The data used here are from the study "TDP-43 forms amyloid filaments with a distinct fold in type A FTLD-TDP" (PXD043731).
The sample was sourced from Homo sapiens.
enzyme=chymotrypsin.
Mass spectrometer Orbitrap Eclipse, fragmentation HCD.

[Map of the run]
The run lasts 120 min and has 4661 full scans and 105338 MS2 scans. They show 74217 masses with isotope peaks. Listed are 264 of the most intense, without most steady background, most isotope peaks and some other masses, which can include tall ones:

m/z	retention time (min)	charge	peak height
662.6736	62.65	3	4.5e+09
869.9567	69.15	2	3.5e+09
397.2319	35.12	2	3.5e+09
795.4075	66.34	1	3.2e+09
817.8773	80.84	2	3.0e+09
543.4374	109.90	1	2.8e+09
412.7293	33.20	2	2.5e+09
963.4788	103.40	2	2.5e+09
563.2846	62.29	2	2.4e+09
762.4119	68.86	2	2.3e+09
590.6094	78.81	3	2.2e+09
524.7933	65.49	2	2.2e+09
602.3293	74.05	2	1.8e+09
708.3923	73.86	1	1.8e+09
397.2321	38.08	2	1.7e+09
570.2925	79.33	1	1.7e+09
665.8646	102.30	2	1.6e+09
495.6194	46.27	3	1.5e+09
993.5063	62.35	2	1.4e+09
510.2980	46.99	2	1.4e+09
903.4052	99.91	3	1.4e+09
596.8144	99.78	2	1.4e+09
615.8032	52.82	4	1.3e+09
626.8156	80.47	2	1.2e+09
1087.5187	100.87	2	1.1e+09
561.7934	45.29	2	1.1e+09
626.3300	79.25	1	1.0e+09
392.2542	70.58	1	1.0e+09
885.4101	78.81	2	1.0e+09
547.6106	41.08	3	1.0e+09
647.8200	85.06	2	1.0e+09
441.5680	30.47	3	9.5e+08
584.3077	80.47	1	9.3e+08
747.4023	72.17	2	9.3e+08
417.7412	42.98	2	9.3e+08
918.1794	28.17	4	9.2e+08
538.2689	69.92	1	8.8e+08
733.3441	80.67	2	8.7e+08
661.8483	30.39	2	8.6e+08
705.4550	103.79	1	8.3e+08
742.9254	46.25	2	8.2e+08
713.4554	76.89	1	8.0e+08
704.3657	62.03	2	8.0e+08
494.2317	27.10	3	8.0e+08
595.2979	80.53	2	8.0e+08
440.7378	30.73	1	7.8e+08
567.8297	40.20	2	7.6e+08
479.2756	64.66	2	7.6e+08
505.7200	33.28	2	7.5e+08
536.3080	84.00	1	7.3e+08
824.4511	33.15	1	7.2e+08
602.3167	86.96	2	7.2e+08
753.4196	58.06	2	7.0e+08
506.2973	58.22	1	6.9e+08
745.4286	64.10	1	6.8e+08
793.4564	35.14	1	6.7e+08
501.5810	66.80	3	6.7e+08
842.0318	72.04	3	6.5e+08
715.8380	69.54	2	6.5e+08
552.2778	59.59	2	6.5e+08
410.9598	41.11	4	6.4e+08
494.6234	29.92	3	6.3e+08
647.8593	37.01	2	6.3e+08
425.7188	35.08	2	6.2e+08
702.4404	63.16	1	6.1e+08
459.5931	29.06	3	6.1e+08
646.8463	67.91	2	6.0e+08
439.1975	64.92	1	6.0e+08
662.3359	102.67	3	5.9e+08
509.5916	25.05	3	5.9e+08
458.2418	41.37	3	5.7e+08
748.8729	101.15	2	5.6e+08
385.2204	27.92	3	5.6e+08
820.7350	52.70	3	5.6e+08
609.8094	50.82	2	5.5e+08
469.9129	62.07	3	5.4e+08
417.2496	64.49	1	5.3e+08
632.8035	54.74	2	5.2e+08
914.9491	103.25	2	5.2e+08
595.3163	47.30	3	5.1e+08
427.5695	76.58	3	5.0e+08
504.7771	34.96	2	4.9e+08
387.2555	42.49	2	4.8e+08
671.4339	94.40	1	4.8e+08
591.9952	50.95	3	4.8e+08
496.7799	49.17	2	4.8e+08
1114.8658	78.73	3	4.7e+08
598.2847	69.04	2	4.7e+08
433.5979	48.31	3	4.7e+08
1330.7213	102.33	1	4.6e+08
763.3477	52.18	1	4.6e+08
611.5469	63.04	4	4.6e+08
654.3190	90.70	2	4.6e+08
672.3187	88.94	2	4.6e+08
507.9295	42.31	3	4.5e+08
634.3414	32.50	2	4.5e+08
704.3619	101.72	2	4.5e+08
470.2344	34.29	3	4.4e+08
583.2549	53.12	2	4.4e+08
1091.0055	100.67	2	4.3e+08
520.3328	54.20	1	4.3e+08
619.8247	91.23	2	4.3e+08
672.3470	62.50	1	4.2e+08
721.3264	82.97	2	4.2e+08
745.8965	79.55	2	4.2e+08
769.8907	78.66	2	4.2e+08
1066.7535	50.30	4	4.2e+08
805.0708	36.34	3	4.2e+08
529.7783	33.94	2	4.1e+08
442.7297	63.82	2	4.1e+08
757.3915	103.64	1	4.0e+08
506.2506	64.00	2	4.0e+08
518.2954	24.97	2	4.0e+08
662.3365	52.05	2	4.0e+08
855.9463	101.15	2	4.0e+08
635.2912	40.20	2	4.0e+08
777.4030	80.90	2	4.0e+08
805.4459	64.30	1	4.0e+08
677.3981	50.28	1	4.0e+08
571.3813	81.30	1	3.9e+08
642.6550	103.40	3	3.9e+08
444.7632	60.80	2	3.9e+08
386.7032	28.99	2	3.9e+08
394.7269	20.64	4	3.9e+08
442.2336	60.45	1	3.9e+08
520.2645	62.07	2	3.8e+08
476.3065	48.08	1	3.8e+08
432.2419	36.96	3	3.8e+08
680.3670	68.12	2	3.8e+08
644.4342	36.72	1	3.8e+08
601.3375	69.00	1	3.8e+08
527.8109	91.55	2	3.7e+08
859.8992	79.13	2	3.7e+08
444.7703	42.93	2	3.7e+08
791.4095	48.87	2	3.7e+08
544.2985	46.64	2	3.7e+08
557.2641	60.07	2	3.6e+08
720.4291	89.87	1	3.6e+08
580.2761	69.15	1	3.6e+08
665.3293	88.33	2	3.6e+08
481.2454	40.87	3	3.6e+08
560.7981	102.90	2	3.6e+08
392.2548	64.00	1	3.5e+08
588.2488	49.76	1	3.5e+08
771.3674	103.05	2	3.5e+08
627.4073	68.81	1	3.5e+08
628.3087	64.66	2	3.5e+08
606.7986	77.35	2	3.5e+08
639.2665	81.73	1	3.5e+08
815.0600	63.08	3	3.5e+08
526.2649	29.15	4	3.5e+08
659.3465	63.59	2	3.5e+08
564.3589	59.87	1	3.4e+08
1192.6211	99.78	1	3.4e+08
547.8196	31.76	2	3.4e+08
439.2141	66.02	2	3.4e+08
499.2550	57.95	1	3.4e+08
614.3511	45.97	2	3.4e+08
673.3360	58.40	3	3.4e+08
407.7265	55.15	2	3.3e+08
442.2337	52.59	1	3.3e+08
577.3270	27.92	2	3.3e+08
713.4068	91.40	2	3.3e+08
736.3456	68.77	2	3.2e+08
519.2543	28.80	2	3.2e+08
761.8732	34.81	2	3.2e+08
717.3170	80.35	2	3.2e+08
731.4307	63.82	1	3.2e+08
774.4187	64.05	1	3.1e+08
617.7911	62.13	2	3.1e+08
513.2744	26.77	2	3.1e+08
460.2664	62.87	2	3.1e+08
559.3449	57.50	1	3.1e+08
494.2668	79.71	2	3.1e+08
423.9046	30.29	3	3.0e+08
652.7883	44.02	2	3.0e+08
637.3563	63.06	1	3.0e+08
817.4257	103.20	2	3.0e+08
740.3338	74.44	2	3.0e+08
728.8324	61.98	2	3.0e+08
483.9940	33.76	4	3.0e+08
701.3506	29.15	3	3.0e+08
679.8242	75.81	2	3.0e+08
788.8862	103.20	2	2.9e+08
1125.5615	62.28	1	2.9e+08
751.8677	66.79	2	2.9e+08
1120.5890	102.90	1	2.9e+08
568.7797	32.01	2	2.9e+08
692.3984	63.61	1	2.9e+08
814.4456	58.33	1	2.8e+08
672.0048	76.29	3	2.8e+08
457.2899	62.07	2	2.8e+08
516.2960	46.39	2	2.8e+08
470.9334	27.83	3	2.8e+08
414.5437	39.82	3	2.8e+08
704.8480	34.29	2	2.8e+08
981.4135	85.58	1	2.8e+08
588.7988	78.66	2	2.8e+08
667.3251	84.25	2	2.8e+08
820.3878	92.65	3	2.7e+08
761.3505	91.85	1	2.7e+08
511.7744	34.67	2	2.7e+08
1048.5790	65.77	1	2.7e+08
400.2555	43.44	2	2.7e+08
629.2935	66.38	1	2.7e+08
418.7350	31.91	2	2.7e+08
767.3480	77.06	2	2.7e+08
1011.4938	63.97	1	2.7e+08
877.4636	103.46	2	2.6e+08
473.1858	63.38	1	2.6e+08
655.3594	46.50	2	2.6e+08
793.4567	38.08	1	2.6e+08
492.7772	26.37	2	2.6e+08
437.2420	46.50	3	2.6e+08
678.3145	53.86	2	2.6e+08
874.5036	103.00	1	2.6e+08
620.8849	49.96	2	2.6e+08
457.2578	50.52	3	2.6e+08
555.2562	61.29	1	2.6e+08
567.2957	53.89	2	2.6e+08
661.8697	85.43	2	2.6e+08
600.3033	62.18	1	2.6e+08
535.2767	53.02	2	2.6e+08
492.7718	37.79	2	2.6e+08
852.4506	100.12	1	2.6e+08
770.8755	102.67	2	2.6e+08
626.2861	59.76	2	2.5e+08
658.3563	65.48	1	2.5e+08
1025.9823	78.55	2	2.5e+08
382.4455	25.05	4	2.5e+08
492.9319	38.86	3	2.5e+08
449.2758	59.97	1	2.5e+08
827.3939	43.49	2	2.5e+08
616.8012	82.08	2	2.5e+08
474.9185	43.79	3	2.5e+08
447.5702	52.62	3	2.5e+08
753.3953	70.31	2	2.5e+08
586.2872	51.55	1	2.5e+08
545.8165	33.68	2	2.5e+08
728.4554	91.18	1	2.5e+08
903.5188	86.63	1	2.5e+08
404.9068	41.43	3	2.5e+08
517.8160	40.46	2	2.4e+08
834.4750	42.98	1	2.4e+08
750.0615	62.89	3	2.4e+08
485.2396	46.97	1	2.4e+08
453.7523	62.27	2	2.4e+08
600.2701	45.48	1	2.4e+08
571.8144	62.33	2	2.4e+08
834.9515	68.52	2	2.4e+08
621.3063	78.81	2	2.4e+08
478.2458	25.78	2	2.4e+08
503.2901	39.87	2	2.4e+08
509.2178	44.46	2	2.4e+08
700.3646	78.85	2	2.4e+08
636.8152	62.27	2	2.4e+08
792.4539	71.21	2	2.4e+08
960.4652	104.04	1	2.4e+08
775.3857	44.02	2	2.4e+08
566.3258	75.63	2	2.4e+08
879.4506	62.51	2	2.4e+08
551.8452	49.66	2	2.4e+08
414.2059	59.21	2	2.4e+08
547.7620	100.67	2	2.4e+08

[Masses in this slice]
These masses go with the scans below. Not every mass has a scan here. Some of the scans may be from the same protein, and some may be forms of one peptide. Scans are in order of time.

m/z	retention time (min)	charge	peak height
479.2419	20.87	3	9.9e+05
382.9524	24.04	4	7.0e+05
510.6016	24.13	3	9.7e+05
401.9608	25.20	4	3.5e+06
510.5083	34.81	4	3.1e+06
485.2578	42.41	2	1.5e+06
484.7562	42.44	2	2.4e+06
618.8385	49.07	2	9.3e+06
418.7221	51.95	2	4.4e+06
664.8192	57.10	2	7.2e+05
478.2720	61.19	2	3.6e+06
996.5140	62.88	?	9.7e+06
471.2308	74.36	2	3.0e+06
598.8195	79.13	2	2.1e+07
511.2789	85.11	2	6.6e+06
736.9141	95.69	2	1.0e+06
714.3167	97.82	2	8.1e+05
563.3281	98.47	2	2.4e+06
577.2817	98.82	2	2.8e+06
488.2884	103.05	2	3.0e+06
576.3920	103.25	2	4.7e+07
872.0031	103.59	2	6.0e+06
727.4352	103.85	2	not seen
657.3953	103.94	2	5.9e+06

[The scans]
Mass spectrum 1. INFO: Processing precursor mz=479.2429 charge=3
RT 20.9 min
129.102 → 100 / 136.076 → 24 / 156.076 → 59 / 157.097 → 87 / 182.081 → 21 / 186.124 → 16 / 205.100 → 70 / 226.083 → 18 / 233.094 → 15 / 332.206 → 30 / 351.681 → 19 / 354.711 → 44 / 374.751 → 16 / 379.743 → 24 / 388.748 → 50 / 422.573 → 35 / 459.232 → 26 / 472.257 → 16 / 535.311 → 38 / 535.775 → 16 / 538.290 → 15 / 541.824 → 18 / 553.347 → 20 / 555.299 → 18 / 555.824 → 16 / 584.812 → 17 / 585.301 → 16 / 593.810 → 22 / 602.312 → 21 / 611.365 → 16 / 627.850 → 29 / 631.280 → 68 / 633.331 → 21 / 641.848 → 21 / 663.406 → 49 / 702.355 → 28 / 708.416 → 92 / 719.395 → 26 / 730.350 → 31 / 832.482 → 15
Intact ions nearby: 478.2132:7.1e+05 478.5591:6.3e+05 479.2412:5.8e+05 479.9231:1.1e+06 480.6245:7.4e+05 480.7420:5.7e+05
Ranked matches:
1) TMENQIHQHGKL (confidence 90%)
Protein: Synaptic vesicle glycoprotein 2B (SV2B, Q7L1I2)
Annotated peaks:
- 719.395: y6
- 832.482: y7
- 602.312: y10++
- 233.094: b2
- 702.355: y6-NH3
- 351.681: y6-NH3++
- 472.257: y8-NH3++
- 593.810: y10-NH3++
- 205.100: a2

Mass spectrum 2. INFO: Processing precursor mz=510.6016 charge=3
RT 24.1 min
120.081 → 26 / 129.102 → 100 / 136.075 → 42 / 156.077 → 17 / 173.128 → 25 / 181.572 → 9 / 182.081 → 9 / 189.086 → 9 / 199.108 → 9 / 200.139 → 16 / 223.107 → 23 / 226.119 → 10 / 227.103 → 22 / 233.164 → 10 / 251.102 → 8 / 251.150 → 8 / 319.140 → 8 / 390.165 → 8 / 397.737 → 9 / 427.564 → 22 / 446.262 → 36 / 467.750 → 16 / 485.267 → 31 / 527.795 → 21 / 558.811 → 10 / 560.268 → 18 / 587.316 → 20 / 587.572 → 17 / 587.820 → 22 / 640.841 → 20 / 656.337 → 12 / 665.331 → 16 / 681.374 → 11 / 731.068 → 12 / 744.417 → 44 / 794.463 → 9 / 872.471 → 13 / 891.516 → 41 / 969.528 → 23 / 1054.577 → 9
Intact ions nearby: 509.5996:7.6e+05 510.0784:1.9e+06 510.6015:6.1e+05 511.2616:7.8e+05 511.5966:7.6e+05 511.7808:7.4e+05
Ranked matches:
1) AKSTGDPQGVIRHY picked at isotope +1 (confidence 90%)
Protein: Tyrosine-protein kinase BTK (BTK, Q06187)
Annotated peaks:
- 182.081: y1
- 319.140: y2
- 744.417: y6
- 872.471: y7
- 969.528: y8
- 485.267: y8++
- 665.331: y12++
- 200.139: b2
- 560.268: b6
- 136.075: immonium Y

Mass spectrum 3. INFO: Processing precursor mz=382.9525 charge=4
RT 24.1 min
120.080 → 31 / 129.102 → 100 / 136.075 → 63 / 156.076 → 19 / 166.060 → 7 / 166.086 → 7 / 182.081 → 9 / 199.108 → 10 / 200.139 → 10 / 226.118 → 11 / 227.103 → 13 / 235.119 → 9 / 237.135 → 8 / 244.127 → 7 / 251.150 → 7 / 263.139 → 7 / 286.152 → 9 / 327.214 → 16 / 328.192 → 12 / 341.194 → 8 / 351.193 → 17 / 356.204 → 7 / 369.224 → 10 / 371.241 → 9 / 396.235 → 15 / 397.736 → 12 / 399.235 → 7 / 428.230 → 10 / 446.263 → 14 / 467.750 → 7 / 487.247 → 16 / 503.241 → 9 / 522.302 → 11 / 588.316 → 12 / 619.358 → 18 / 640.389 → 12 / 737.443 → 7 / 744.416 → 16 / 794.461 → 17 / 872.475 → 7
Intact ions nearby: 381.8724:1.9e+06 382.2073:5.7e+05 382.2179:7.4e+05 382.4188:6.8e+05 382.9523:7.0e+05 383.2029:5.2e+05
Ranked matches:
1) AKSTGDPQGVIRHY (confidence 90%)
Protein: Tyrosine-protein kinase BTK (BTK, Q06187)
Annotated peaks:
- 182.081: y1
- 744.416: y6
- 872.475: y7
- 200.139: b2
- 286.152: y4-NH3++
- 428.230: y7-NH3++
- 136.075: immonium Y

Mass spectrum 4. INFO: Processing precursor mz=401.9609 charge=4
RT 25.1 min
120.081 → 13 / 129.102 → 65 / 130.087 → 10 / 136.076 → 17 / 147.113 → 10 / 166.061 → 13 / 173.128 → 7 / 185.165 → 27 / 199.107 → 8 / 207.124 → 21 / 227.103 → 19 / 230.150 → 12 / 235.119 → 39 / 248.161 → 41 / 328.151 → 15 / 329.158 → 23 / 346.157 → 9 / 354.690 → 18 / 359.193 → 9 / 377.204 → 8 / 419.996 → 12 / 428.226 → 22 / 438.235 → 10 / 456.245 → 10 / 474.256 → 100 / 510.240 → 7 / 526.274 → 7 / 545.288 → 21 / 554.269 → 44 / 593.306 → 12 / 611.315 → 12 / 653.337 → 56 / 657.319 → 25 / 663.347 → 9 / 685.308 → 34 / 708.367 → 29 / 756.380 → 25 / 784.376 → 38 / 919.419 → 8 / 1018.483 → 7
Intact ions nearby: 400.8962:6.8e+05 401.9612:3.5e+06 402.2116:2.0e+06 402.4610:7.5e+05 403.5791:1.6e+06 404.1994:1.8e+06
Ranked matches:
1) IVGRDPAGMPHPETK (confidence 90%)
Protein: Bifunctional 3'-phosphoadenosine 5'-phosphosulfate synthase 2 (PAPSS2, O95340)
Annotated peaks:
- 147.113: y1
- 248.161: y2
- 377.204: y3
- 474.256: y4
- 611.315: y5
- 708.367: y6
- 354.690: y6++
- 129.102: y1-H2O
- 130.087: y1-NH3
- 230.150: y2-H2O
- 359.193: y3-H2O
- 456.245: y4-H2O
- 593.306: y5-H2O
- 185.165: a2
- 328.151: int PET
- 329.158: int GRD
- 428.226: int VGRD

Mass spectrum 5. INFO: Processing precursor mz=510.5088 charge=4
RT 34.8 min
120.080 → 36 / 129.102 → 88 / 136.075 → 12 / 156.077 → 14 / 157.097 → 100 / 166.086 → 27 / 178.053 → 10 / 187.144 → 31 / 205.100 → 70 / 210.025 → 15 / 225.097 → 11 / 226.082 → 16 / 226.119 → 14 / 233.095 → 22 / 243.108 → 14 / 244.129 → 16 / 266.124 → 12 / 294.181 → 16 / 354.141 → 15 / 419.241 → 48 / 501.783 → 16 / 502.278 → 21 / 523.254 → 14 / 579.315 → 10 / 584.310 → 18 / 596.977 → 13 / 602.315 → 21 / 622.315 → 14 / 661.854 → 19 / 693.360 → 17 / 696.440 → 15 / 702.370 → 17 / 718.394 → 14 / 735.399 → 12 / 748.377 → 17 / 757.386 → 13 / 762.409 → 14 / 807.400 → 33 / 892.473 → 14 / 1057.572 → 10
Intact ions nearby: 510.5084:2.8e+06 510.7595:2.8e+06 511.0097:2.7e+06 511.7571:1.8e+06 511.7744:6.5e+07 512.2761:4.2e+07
Ranked matches:
1) TMENQIHQHGKLVNDKF (confidence 99%)
Protein: Synaptic vesicle glycoprotein 2B (SV2B, Q7L1I2)
Annotated peaks:
- 166.086: y1
- 294.181: y2
- 523.254: y4
- 622.315: y5
- 735.399: y6
- 1057.572: y9
- 661.854: y11++
- 718.394: y12++
- 233.095: b2
- 584.310: y10-H2O++
- 807.400: b14-NH3++
- 205.100: a2
- 120.080: immonium F

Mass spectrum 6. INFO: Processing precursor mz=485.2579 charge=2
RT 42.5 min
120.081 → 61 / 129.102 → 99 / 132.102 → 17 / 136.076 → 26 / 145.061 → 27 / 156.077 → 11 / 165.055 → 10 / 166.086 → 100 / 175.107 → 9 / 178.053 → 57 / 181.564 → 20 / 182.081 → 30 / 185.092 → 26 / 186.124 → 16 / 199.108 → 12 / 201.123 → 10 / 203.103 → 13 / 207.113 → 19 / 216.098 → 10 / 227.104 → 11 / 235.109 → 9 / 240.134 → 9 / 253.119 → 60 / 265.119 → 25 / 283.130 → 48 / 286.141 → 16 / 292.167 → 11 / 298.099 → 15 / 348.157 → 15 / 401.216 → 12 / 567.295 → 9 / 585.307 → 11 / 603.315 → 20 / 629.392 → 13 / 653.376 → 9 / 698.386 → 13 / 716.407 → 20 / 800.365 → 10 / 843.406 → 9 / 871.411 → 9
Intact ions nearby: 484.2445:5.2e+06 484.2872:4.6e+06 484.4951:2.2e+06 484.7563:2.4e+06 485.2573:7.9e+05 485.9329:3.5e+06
Ranked matches:
1) SGAGKTTISF picked at isotope +1 (confidence 99%)
Protein: Bifunctional 3'-phosphoadenosine 5'-phosphosulfate synthase 2 (PAPSS2, O95340)
Annotated peaks:
- 166.086: y1
- 253.119: y2
- 145.061: b2
- 216.098: b3
- 401.216: b5
- 603.315: b7
- 716.407: b8
- 235.109: y2-H2O
- 585.307: b7-H2O
- 698.386: b8-H2O
- 120.081: immonium F

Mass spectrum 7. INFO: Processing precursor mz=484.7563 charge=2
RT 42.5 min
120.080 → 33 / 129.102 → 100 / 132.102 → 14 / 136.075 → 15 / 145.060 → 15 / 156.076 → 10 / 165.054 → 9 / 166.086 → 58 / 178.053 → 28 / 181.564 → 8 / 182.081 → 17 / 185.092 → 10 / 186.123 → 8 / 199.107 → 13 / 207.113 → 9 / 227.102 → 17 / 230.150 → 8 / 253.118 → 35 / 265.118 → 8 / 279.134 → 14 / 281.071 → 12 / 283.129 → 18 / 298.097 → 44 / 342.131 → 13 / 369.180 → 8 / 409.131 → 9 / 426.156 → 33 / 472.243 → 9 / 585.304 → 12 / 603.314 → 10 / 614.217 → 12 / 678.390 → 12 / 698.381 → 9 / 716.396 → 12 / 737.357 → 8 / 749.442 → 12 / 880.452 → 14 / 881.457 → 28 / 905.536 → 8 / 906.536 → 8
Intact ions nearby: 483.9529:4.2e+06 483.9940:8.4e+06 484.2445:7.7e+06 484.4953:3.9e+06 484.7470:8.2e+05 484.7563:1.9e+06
Ranked matches:
1) SGAGKTTISF (confidence 99%)
Protein: Bifunctional 3'-phosphoadenosine 5'-phosphosulfate synthase 2 (PAPSS2, O95340)
Annotated peaks:
- 166.086: y1
- 253.118: y2
- 145.060: b2
- 603.314: b7
- 716.396: b8
- 678.390: y6-H2O
- 585.304: b7-H2O
- 698.381: b8-H2O
- 120.080: immonium F

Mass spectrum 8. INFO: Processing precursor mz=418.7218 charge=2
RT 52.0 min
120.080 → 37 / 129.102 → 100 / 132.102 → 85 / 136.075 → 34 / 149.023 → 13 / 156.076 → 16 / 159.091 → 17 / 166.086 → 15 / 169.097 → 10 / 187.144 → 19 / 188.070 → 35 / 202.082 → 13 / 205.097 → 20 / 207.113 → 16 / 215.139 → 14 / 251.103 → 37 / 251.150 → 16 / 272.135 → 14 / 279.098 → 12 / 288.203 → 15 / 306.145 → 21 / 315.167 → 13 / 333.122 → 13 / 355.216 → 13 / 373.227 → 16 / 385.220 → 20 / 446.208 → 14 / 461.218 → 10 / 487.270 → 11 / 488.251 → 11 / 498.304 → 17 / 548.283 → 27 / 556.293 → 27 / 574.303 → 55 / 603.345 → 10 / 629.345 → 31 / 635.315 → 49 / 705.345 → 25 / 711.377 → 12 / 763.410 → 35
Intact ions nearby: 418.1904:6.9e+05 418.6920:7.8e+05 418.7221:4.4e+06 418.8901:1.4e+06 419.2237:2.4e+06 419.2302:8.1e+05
Ranked matches:
1) KMIGGSML (confidence 99%)
Protein: Synaptic vesicle glycoprotein 2B (SV2B, Q7L1I2)
Annotated peaks:
- 132.102: y1
- 373.227: b3
- 487.270: b5
- 574.303: b6
- 705.345: b7
- 446.208: y5-H2O
- 355.216: b3-H2O
- 207.113: b4-NH3++
- 556.293: b6-H2O
- 202.082: int GGS
- 315.167: int IGGS
- 333.122: int GGSM

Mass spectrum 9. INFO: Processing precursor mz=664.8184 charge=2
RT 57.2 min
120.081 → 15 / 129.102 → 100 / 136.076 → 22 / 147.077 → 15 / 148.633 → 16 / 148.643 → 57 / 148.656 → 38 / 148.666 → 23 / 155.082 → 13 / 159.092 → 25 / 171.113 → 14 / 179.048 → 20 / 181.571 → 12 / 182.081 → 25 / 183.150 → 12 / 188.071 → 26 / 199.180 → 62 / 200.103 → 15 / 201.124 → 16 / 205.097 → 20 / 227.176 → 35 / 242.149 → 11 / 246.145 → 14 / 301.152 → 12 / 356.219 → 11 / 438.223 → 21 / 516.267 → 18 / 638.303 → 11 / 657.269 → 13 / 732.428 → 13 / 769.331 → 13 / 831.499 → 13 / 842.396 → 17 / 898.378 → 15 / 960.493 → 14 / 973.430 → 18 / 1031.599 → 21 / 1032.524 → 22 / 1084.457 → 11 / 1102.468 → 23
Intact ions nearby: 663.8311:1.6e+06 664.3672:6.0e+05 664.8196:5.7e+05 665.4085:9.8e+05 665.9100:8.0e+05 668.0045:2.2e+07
Ranked matches:
1) LLEMGKHDEAW (confidence 90%)
Protein: Synaptic vesicle glycoprotein 2B (SV2B, Q7L1I2)
Annotated peaks:
- 205.097: y1
- 657.269: y5
- 973.430: y8
- 1102.468: y9
- 227.176: b2
- 356.219: b3
- 1084.457: y9-H2O
- 199.180: a2
- 159.092: immonium W

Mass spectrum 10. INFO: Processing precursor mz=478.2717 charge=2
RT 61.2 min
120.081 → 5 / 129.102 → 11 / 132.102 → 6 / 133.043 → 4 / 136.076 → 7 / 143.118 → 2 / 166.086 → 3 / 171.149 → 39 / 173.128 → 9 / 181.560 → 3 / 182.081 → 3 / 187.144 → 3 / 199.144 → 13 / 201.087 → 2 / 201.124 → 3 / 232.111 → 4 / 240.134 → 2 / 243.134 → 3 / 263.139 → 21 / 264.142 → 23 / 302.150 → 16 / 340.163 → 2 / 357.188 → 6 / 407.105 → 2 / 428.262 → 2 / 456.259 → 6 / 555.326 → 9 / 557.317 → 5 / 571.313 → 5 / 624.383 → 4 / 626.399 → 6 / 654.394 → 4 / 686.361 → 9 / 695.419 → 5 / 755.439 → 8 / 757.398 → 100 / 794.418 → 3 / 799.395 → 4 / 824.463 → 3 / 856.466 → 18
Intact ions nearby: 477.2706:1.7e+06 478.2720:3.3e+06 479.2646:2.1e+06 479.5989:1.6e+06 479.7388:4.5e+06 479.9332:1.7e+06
Ranked matches:
1) VVAERVPW (confidence 99%)
Protein: Signal transducer and activator of transcription 6 (STAT6, P42226)
Annotated peaks:
- 302.150: y2
- 557.317: y4
- 686.361: y5
- 757.398: y6
- 856.466: y7
- 199.144: b2
- 555.326: b5
- 654.394: b6
- 171.149: a2
- 626.399: a6
- 201.087: int AE
- 357.188: int AER
- 456.259: int VAER

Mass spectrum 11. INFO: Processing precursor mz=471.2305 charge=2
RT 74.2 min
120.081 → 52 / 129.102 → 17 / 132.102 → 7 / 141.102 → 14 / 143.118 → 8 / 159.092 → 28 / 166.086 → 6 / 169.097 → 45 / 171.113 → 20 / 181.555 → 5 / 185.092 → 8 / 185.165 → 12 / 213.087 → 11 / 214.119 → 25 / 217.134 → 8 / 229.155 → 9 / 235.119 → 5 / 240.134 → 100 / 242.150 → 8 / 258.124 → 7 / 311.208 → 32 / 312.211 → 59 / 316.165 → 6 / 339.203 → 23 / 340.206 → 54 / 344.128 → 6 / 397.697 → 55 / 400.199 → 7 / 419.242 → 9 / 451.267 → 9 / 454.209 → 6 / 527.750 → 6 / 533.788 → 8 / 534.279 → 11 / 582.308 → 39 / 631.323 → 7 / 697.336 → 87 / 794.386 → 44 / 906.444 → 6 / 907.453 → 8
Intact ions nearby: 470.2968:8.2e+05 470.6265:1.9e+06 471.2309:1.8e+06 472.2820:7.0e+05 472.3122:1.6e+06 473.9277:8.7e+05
Ranked matches:
1) FPDMIRY (confidence 98%)
Protein: Synaptic vesicle glycoprotein 2B (SV2B, Q7L1I2)
Annotated peaks:
- 451.267: y3
- 582.308: y4
- 697.336: y5
- 794.386: y6
- 397.697: y6++
- 217.134: a2
- 344.128: int PDM
- 120.081: immonium F

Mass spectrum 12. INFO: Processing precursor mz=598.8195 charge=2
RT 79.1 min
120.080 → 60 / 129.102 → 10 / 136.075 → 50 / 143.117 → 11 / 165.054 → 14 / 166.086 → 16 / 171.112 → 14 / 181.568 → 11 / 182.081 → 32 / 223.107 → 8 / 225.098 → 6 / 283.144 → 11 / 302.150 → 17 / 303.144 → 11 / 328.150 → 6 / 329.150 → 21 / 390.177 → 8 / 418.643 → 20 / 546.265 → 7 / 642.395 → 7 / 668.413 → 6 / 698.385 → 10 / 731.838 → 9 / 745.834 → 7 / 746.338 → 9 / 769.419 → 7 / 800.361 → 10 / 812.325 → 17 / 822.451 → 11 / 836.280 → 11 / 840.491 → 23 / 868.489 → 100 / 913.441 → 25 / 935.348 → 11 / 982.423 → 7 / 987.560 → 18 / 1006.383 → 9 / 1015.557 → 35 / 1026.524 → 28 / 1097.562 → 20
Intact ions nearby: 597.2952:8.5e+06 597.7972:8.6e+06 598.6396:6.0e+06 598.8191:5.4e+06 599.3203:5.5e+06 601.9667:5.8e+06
Ranked matches:
1) VAILRDAEFY (confidence 99%)
Protein: Bifunctional 3'-phosphoadenosine 5'-phosphosulfate synthase 2 (PAPSS2, O95340)
Annotated peaks:
- 182.081: y1
- 329.150: y2
- 800.361: y6
- 913.441: y7
- 1026.524: y8
- 1097.562: y9
- 171.112: b2
- 668.413: b6
- 868.489: b8
- 1015.557: b9
- 143.117: a2
- 840.491: a8
- 987.560: a9
- 120.080: immonium F
- 136.075: immonium Y

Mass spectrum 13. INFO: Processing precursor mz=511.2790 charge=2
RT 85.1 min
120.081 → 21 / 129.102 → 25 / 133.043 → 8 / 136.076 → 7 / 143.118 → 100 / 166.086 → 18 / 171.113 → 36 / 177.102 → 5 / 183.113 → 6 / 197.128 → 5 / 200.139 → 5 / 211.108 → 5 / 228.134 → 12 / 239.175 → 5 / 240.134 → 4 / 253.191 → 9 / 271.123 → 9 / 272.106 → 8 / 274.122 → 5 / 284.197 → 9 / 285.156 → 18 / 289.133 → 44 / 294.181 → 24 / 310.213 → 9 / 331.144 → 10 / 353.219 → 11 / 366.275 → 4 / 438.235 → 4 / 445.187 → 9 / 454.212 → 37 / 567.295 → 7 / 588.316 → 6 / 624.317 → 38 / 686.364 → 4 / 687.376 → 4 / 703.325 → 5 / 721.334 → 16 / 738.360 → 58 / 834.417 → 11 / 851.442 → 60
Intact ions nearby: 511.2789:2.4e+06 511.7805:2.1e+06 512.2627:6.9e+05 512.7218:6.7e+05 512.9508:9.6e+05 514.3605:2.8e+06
Ranked matches:
1) GILNGLC(cam)KF (confidence 99%)
Protein: Synaptic vesicle glycoprotein 2B (SV2B, Q7L1I2)
Annotated peaks:
- 166.086: y1
- 294.181: y2
- 454.212: y3
- 567.295: y4
- 624.317: y5
- 738.360: y6
- 851.442: y7
- 171.113: b2
- 284.197: b3
- 721.334: y6-NH3
- 834.417: y7-NH3
- 438.235: b5-NH3
- 143.118: a2
- 200.139: int LN-CO
- 228.134: int LN
- 274.122: int LC(cam)
- 285.156: int LNG
- 289.133: int C(cam)K
- 331.144: int GLC(cam)
- 445.187: int NGLC(cam)
- 120.081: immonium F
- 133.043: immonium C(cam)

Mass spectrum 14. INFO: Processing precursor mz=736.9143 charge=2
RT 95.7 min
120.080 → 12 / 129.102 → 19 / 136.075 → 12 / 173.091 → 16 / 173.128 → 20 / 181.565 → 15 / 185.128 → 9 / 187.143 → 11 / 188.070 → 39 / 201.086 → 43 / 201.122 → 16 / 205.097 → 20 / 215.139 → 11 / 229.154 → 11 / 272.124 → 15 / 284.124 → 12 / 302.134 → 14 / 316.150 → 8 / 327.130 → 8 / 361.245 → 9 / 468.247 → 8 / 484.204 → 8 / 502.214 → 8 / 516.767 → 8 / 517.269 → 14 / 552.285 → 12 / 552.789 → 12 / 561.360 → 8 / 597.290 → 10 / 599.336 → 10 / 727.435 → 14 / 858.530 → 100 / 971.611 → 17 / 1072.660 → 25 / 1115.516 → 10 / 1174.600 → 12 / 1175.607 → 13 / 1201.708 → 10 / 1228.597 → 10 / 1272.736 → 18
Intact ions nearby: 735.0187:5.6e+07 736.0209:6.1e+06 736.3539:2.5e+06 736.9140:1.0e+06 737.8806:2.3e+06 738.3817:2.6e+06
Ranked matches:
1) AEAETLPSLSITKL (confidence 99%)
Protein: Bifunctional 3'-phosphoadenosine 5'-phosphosulfate synthase 2 (PAPSS2, O95340)
Annotated peaks:
- 361.245: y3
- 561.360: y5
- 858.530: y8
- 971.611: y9
- 1072.660: y10
- 1201.708: y11
- 1272.736: y12
- 201.086: b2
- 272.124: b3
- 502.214: b5
- 484.204: b5-H2O
- 597.290: b6-H2O
- 173.091: a2
- 173.128: int SL-CO
- 187.143: int TL-CO
- 201.122: int SL
- 215.139: int TL
- 284.124: int AET-H2O
- 302.134: int AET
- 599.336: int PSLSIT

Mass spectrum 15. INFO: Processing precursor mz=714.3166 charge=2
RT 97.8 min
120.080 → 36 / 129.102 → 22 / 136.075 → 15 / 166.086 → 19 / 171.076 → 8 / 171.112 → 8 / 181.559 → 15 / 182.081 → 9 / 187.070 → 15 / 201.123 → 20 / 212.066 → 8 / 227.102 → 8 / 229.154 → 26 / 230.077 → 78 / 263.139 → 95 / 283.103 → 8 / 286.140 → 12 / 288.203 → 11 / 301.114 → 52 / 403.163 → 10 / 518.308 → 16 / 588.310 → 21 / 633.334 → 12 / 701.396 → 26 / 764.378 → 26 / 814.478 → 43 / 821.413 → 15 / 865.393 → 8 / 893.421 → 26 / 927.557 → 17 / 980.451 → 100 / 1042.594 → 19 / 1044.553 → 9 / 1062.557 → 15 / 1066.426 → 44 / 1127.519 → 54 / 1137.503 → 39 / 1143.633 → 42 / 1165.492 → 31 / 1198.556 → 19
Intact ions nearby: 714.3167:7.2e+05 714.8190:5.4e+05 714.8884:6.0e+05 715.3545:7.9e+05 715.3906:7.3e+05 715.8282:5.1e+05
Ranked matches:
1) DNAFSEMDRVPF (confidence 99%)
Protein: Signal transducer and activator of transcription 6 (STAT6, P42226)
Annotated peaks:
- 166.086: y1
- 263.139: y2
- 518.308: y4
- 633.334: y5
- 764.378: y6
- 893.421: y7
- 980.451: y8
- 1127.519: y9
- 1198.556: y10
- 230.077: b2
- 301.114: b3
- 1066.426: b9
- 1165.492: b10
- 212.066: b2-H2O
- 283.103: b3-H2O
- 1137.503: a10
- 120.080: immonium F

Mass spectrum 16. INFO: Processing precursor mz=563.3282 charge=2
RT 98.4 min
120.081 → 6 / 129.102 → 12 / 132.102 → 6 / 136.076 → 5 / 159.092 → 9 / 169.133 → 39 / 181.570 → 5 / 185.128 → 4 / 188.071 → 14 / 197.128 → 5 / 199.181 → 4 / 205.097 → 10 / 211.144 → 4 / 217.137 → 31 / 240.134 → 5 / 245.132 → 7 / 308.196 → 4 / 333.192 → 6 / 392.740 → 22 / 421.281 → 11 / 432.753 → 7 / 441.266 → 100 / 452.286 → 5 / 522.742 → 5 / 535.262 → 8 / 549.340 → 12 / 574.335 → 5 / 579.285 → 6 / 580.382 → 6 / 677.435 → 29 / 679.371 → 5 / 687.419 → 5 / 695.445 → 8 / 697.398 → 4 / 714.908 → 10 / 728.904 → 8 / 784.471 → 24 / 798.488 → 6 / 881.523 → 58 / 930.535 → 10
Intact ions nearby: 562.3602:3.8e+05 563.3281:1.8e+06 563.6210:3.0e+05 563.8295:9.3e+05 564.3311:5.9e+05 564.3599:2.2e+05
Ranked matches:
1) LMPPLIQKW (confidence 99%)
Protein: Transportin-1 (TNPO1, Q92973) (or a close relative)
Annotated peaks:
- 205.097: y1
- 333.192: y2
- 574.335: y4
- 687.419: y5
- 784.471: y6
- 392.740: y6++
- 881.523: y7
- 441.266: y7++
- 245.132: b2
- 432.753: y7-NH3++
- 217.137: a2
- 211.144: int PL
- 308.196: int PPL
- 421.281: int PPLI
- 452.286: int PLIQ
- 549.340: int PPLIQ
- 580.382: int PLIQK
- 677.435: int PPLIQK
- 159.092: immonium W

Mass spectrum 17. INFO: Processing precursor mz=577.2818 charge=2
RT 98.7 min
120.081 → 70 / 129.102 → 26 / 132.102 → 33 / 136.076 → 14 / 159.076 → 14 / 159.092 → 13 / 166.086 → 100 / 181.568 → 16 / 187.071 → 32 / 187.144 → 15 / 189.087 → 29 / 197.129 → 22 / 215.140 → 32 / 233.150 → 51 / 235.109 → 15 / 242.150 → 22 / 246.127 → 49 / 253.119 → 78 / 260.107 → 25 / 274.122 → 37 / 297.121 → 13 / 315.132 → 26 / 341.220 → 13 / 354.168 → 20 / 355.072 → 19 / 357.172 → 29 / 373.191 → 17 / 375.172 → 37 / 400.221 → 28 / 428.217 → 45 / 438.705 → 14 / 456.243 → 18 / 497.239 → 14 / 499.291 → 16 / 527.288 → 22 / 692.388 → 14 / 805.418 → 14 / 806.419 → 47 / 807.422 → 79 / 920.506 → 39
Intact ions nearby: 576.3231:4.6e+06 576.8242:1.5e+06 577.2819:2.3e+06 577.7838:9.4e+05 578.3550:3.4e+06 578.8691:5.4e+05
Ranked matches:
1) ADAGLVC(cam)ITSF (confidence 99%)
Protein: Bifunctional 3'-phosphoadenosine 5'-phosphosulfate synthase 2 (PAPSS2, O95340) (or a close relative)
Annotated peaks:
- 166.086: y1
- 253.119: y2
- 354.168: y3
- 187.071: b2
- 315.132: b4
- 428.217: b5
- 527.288: b6
- 235.109: y2-H2O
- 297.121: b4-H2O
- 159.076: a2
- 400.221: a5
- 499.291: a6
- 242.150: int AGL
- 341.220: int AGLV
- 373.191: int LVC(cam)
- 375.172: int C(cam)IT
- 120.081: immonium F

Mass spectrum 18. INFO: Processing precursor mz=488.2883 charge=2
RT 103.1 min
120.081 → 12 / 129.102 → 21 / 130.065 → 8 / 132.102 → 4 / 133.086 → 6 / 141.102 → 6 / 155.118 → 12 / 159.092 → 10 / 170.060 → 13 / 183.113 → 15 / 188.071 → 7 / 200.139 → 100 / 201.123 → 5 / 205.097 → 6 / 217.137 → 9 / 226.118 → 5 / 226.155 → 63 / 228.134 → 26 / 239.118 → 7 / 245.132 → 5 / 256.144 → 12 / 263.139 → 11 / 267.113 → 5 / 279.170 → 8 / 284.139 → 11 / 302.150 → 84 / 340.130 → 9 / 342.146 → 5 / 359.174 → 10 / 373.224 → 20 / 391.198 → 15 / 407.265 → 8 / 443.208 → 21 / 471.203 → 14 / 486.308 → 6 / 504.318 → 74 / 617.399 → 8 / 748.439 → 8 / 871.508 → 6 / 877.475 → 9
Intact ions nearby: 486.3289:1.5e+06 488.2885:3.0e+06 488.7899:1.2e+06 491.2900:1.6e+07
Ranked matches:
1) NIMIPKFL (confidence 99%)
Protein: Transportin-1 (TNPO1, Q92973) (or a close relative)
Annotated peaks:
- 132.102: y1
- 279.170: y2
- 407.265: y3
- 504.318: y4
- 617.399: y5
- 748.439: y6
- 228.134: b2
- 359.174: b3
- 486.308: y4-H2O
- 342.146: b3-NH3
- 200.139: a2
- 373.224: int PKF
- 120.081: immonium F

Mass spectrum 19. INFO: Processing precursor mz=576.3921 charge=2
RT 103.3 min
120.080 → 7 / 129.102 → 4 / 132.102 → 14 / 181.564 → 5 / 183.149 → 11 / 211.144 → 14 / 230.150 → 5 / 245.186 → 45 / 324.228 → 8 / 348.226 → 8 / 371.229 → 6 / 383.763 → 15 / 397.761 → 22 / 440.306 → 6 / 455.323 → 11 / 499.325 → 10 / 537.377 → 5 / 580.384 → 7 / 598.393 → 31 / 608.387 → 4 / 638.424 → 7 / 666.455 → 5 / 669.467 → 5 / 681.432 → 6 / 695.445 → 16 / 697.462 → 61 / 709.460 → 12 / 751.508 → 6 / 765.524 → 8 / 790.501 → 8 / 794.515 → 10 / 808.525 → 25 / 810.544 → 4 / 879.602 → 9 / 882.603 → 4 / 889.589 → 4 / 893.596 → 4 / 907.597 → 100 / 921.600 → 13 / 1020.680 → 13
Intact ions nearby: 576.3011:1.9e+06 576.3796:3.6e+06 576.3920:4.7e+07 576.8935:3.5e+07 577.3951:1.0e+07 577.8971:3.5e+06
Ranked matches:
1) VGITKVVPILL (confidence 99%)
Protein: Synaptic vesicle glycoprotein 2B (SV2B, Q7L1I2)
Annotated peaks:
- 132.102: y1
- 245.186: y2
- 455.323: y4
- 882.603: y8
- 371.229: b4
- 499.325: b5
- 598.393: b6
- 697.462: b7
- 794.515: b8
- 397.761: b8++
- 907.597: b9
- 1020.680: b10
- 580.384: b6-H2O
- 889.589: b9-H2O
- 129.102: a2
- 669.467: a7
- 879.602: a9
- 183.149: int PI-CO
- 211.144: int PI
- 230.150: int TK
- 324.228: int PIL

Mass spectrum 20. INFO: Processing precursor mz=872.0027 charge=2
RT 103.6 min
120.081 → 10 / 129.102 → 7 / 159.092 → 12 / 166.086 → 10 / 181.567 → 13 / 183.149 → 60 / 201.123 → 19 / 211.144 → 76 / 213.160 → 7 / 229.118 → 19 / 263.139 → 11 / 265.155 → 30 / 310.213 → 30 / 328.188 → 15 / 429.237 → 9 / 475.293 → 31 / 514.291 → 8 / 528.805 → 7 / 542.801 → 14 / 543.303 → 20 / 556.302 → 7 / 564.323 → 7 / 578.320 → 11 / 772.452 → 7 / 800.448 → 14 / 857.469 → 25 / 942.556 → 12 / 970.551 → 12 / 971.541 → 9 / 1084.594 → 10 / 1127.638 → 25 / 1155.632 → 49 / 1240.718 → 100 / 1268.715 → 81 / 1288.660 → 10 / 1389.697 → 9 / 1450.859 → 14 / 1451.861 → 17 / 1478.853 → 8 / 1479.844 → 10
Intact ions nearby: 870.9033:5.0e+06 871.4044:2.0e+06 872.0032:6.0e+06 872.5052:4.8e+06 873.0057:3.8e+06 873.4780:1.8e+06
Ranked matches:
1) C(cam)RLISGIGIGGALPIVF (confidence 99%)
Protein: Synaptic vesicle glycoprotein 2B (SV2B, Q7L1I2)
Annotated peaks:
- 166.086: y1
- 265.155: y2
- 475.293: y4
- 543.303: b4
- 800.448: b7
- 857.469: b8
- 429.237: b8++
- 970.551: b9
- 514.291: b10++
- 1084.594: b11
- 542.801: b11++
- 1155.632: b12
- 578.320: b12++
- 1268.715: b13
- 1478.853: b15
- 772.452: a7
- 942.556: a9
- 1127.638: a12
- 1240.718: a13
- 1450.859: a15
- 183.149: int LP-CO
- 201.123: int IS
- 211.144: int LP
- 213.160: int IV
- 310.213: int PIV
- 120.081: immonium F
- 1451.861: a15 isotope
- 1479.844: b15 isotope

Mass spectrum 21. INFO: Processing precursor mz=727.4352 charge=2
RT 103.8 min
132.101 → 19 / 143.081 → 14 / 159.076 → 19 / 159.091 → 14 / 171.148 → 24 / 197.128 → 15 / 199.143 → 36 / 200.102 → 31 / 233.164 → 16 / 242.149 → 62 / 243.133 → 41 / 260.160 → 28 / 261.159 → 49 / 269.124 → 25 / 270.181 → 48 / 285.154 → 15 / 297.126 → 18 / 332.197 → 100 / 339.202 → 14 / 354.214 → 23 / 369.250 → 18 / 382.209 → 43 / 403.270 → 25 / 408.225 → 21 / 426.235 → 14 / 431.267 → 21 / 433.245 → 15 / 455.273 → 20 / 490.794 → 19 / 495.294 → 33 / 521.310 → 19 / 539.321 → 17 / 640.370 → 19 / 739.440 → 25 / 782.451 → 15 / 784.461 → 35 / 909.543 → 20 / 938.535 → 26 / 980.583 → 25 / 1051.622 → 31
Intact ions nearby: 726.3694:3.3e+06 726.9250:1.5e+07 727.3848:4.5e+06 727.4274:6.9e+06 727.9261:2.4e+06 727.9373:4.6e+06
Ranked matches:
1) LGSLSVLPGNIISAL (confidence 65%)
Protein: Synaptic vesicle glycoprotein 2B (SV2B, Q7L1I2), if the peptide is right
Annotated peaks:
- 132.101: y1
- 784.461: y8
- 938.535: b10
- 1051.622: b11
- 539.321: b6-H2O
Likely co-fragmented peptide: VVAVLQEVAAAAAQL (2+, m/z 726.93): b2 199.143, y2 260.160, b3 270.181, b4 369.250, b9 909.543, b10 980.583

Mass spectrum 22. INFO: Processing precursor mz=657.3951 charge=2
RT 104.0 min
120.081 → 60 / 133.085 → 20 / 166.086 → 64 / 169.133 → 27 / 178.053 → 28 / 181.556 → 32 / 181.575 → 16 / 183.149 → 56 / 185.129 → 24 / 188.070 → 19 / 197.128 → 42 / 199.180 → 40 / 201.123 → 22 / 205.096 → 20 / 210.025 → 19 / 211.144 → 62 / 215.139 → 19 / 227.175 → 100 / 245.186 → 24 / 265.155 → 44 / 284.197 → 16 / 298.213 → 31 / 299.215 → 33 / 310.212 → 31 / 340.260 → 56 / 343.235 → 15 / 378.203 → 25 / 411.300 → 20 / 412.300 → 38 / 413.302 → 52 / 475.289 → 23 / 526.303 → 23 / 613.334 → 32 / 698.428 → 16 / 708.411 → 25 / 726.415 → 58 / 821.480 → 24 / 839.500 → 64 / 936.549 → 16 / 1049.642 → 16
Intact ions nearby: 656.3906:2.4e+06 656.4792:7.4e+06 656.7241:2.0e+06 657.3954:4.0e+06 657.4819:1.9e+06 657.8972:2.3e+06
Relative to scan 20, the neutral mass is about 429.22 Da lighter. The peaks in common include scan 20's y1, y2 and y4. Moved by the same mass: that scan's b12 to 726.415 (b9 here), b13 to 839.500 (b10 here), b15 to 1049.642 (b12 here).
Ranked matches:
1) ISGIGIGGALPIVF (confidence 90%)
Protein: Synaptic vesicle glycoprotein 2B (SV2B, Q7L1I2)
Annotated peaks:
- 166.086: y1
- 265.155: y2
- 475.289: y4
- 201.123: b2
- 726.415: b9
- 839.500: b10
- 936.549: b11
- 1049.642: b12
- 708.411: b9-H2O
- 821.480: b10-H2O
- 284.197: int IGI
- 310.212: int PIV
- 120.081: immonium F

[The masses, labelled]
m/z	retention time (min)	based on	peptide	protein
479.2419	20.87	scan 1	TMENQIHQHGKL	SV2B
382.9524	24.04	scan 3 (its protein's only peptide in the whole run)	AKSTGDPQGVIRHY	BTK (rests on one peptide)
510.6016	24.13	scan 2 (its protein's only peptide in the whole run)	AKSTGDPQGVIRHY picked at isotope +1	BTK (rests on one peptide)
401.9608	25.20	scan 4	IVGRDPAGMPHPETK	PAPSS2
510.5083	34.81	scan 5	TMENQIHQHGKLVNDKF	SV2B
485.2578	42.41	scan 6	SGAGKTTISF picked at isotope +1	PAPSS2
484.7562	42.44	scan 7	SGAGKTTISF	PAPSS2
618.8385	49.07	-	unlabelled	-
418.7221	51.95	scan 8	KMIGGSML	SV2B
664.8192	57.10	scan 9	LLEMGKHDEAW	SV2B
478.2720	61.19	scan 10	VVAERVPW	STAT6
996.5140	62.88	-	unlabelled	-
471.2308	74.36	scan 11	FPDMIRY	SV2B
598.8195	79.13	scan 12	VAILRDAEFY	PAPSS2
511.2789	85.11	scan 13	GILNGLC(cam)KF	SV2B
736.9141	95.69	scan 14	AEAETLPSLSITKL	PAPSS2
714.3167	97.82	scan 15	DNAFSEMDRVPF	STAT6
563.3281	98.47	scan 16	LMPPLIQKW	TNPO1 (or a close relative)
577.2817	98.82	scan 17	ADAGLVC(cam)ITSF	PAPSS2 (or a close relative)
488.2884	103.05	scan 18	NIMIPKFL	TNPO1 (or a close relative)
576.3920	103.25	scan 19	VGITKVVPILL	SV2B
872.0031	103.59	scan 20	C(cam)RLISGIGIGGALPIVF	SV2B
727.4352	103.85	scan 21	LGSLSVLPGNIISAL (uncertain)	SV2B, if the peptide is right
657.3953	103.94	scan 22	ISGIGIGGALPIVF	SV2B

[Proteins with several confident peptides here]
- Scans 1, 5, 8, 9, 11, 13, 19, 20 and 22: 9 peptides of Synaptic vesicle glycoprotein 2B (SV2B, Q7L1I2). These scans cover residues 204-220, 304-314, 411-417, 443-459, 567-574, 628-636 and 649-659 of its 683 residues. Scan 21 may belong here too.
- Scans 4, 6, 7, 12, 14 and 17: 5 peptides of Bifunctional 3'-phosphoadenosine 5'-phosphosulfate synthase 2 (PAPSS2, O95340). These scans cover residues 51-60, 111-121, 239-252, 325-334 and 509-523 of its 614 residues. 1 of the peptides could also come from a close relative.
- Scans 10 and 15: 2 peptides of Signal transducer and activator of transcription 6 (STAT6, P42226). These scans cover residues 429-448 of its 847 residues.
- Scans 16 and 18: 2 peptides of Transportin-1 (TNPO1, Q92973). These scans cover residues 181-188 and 573-581 of its 898 residues. Each could also come from a close relative.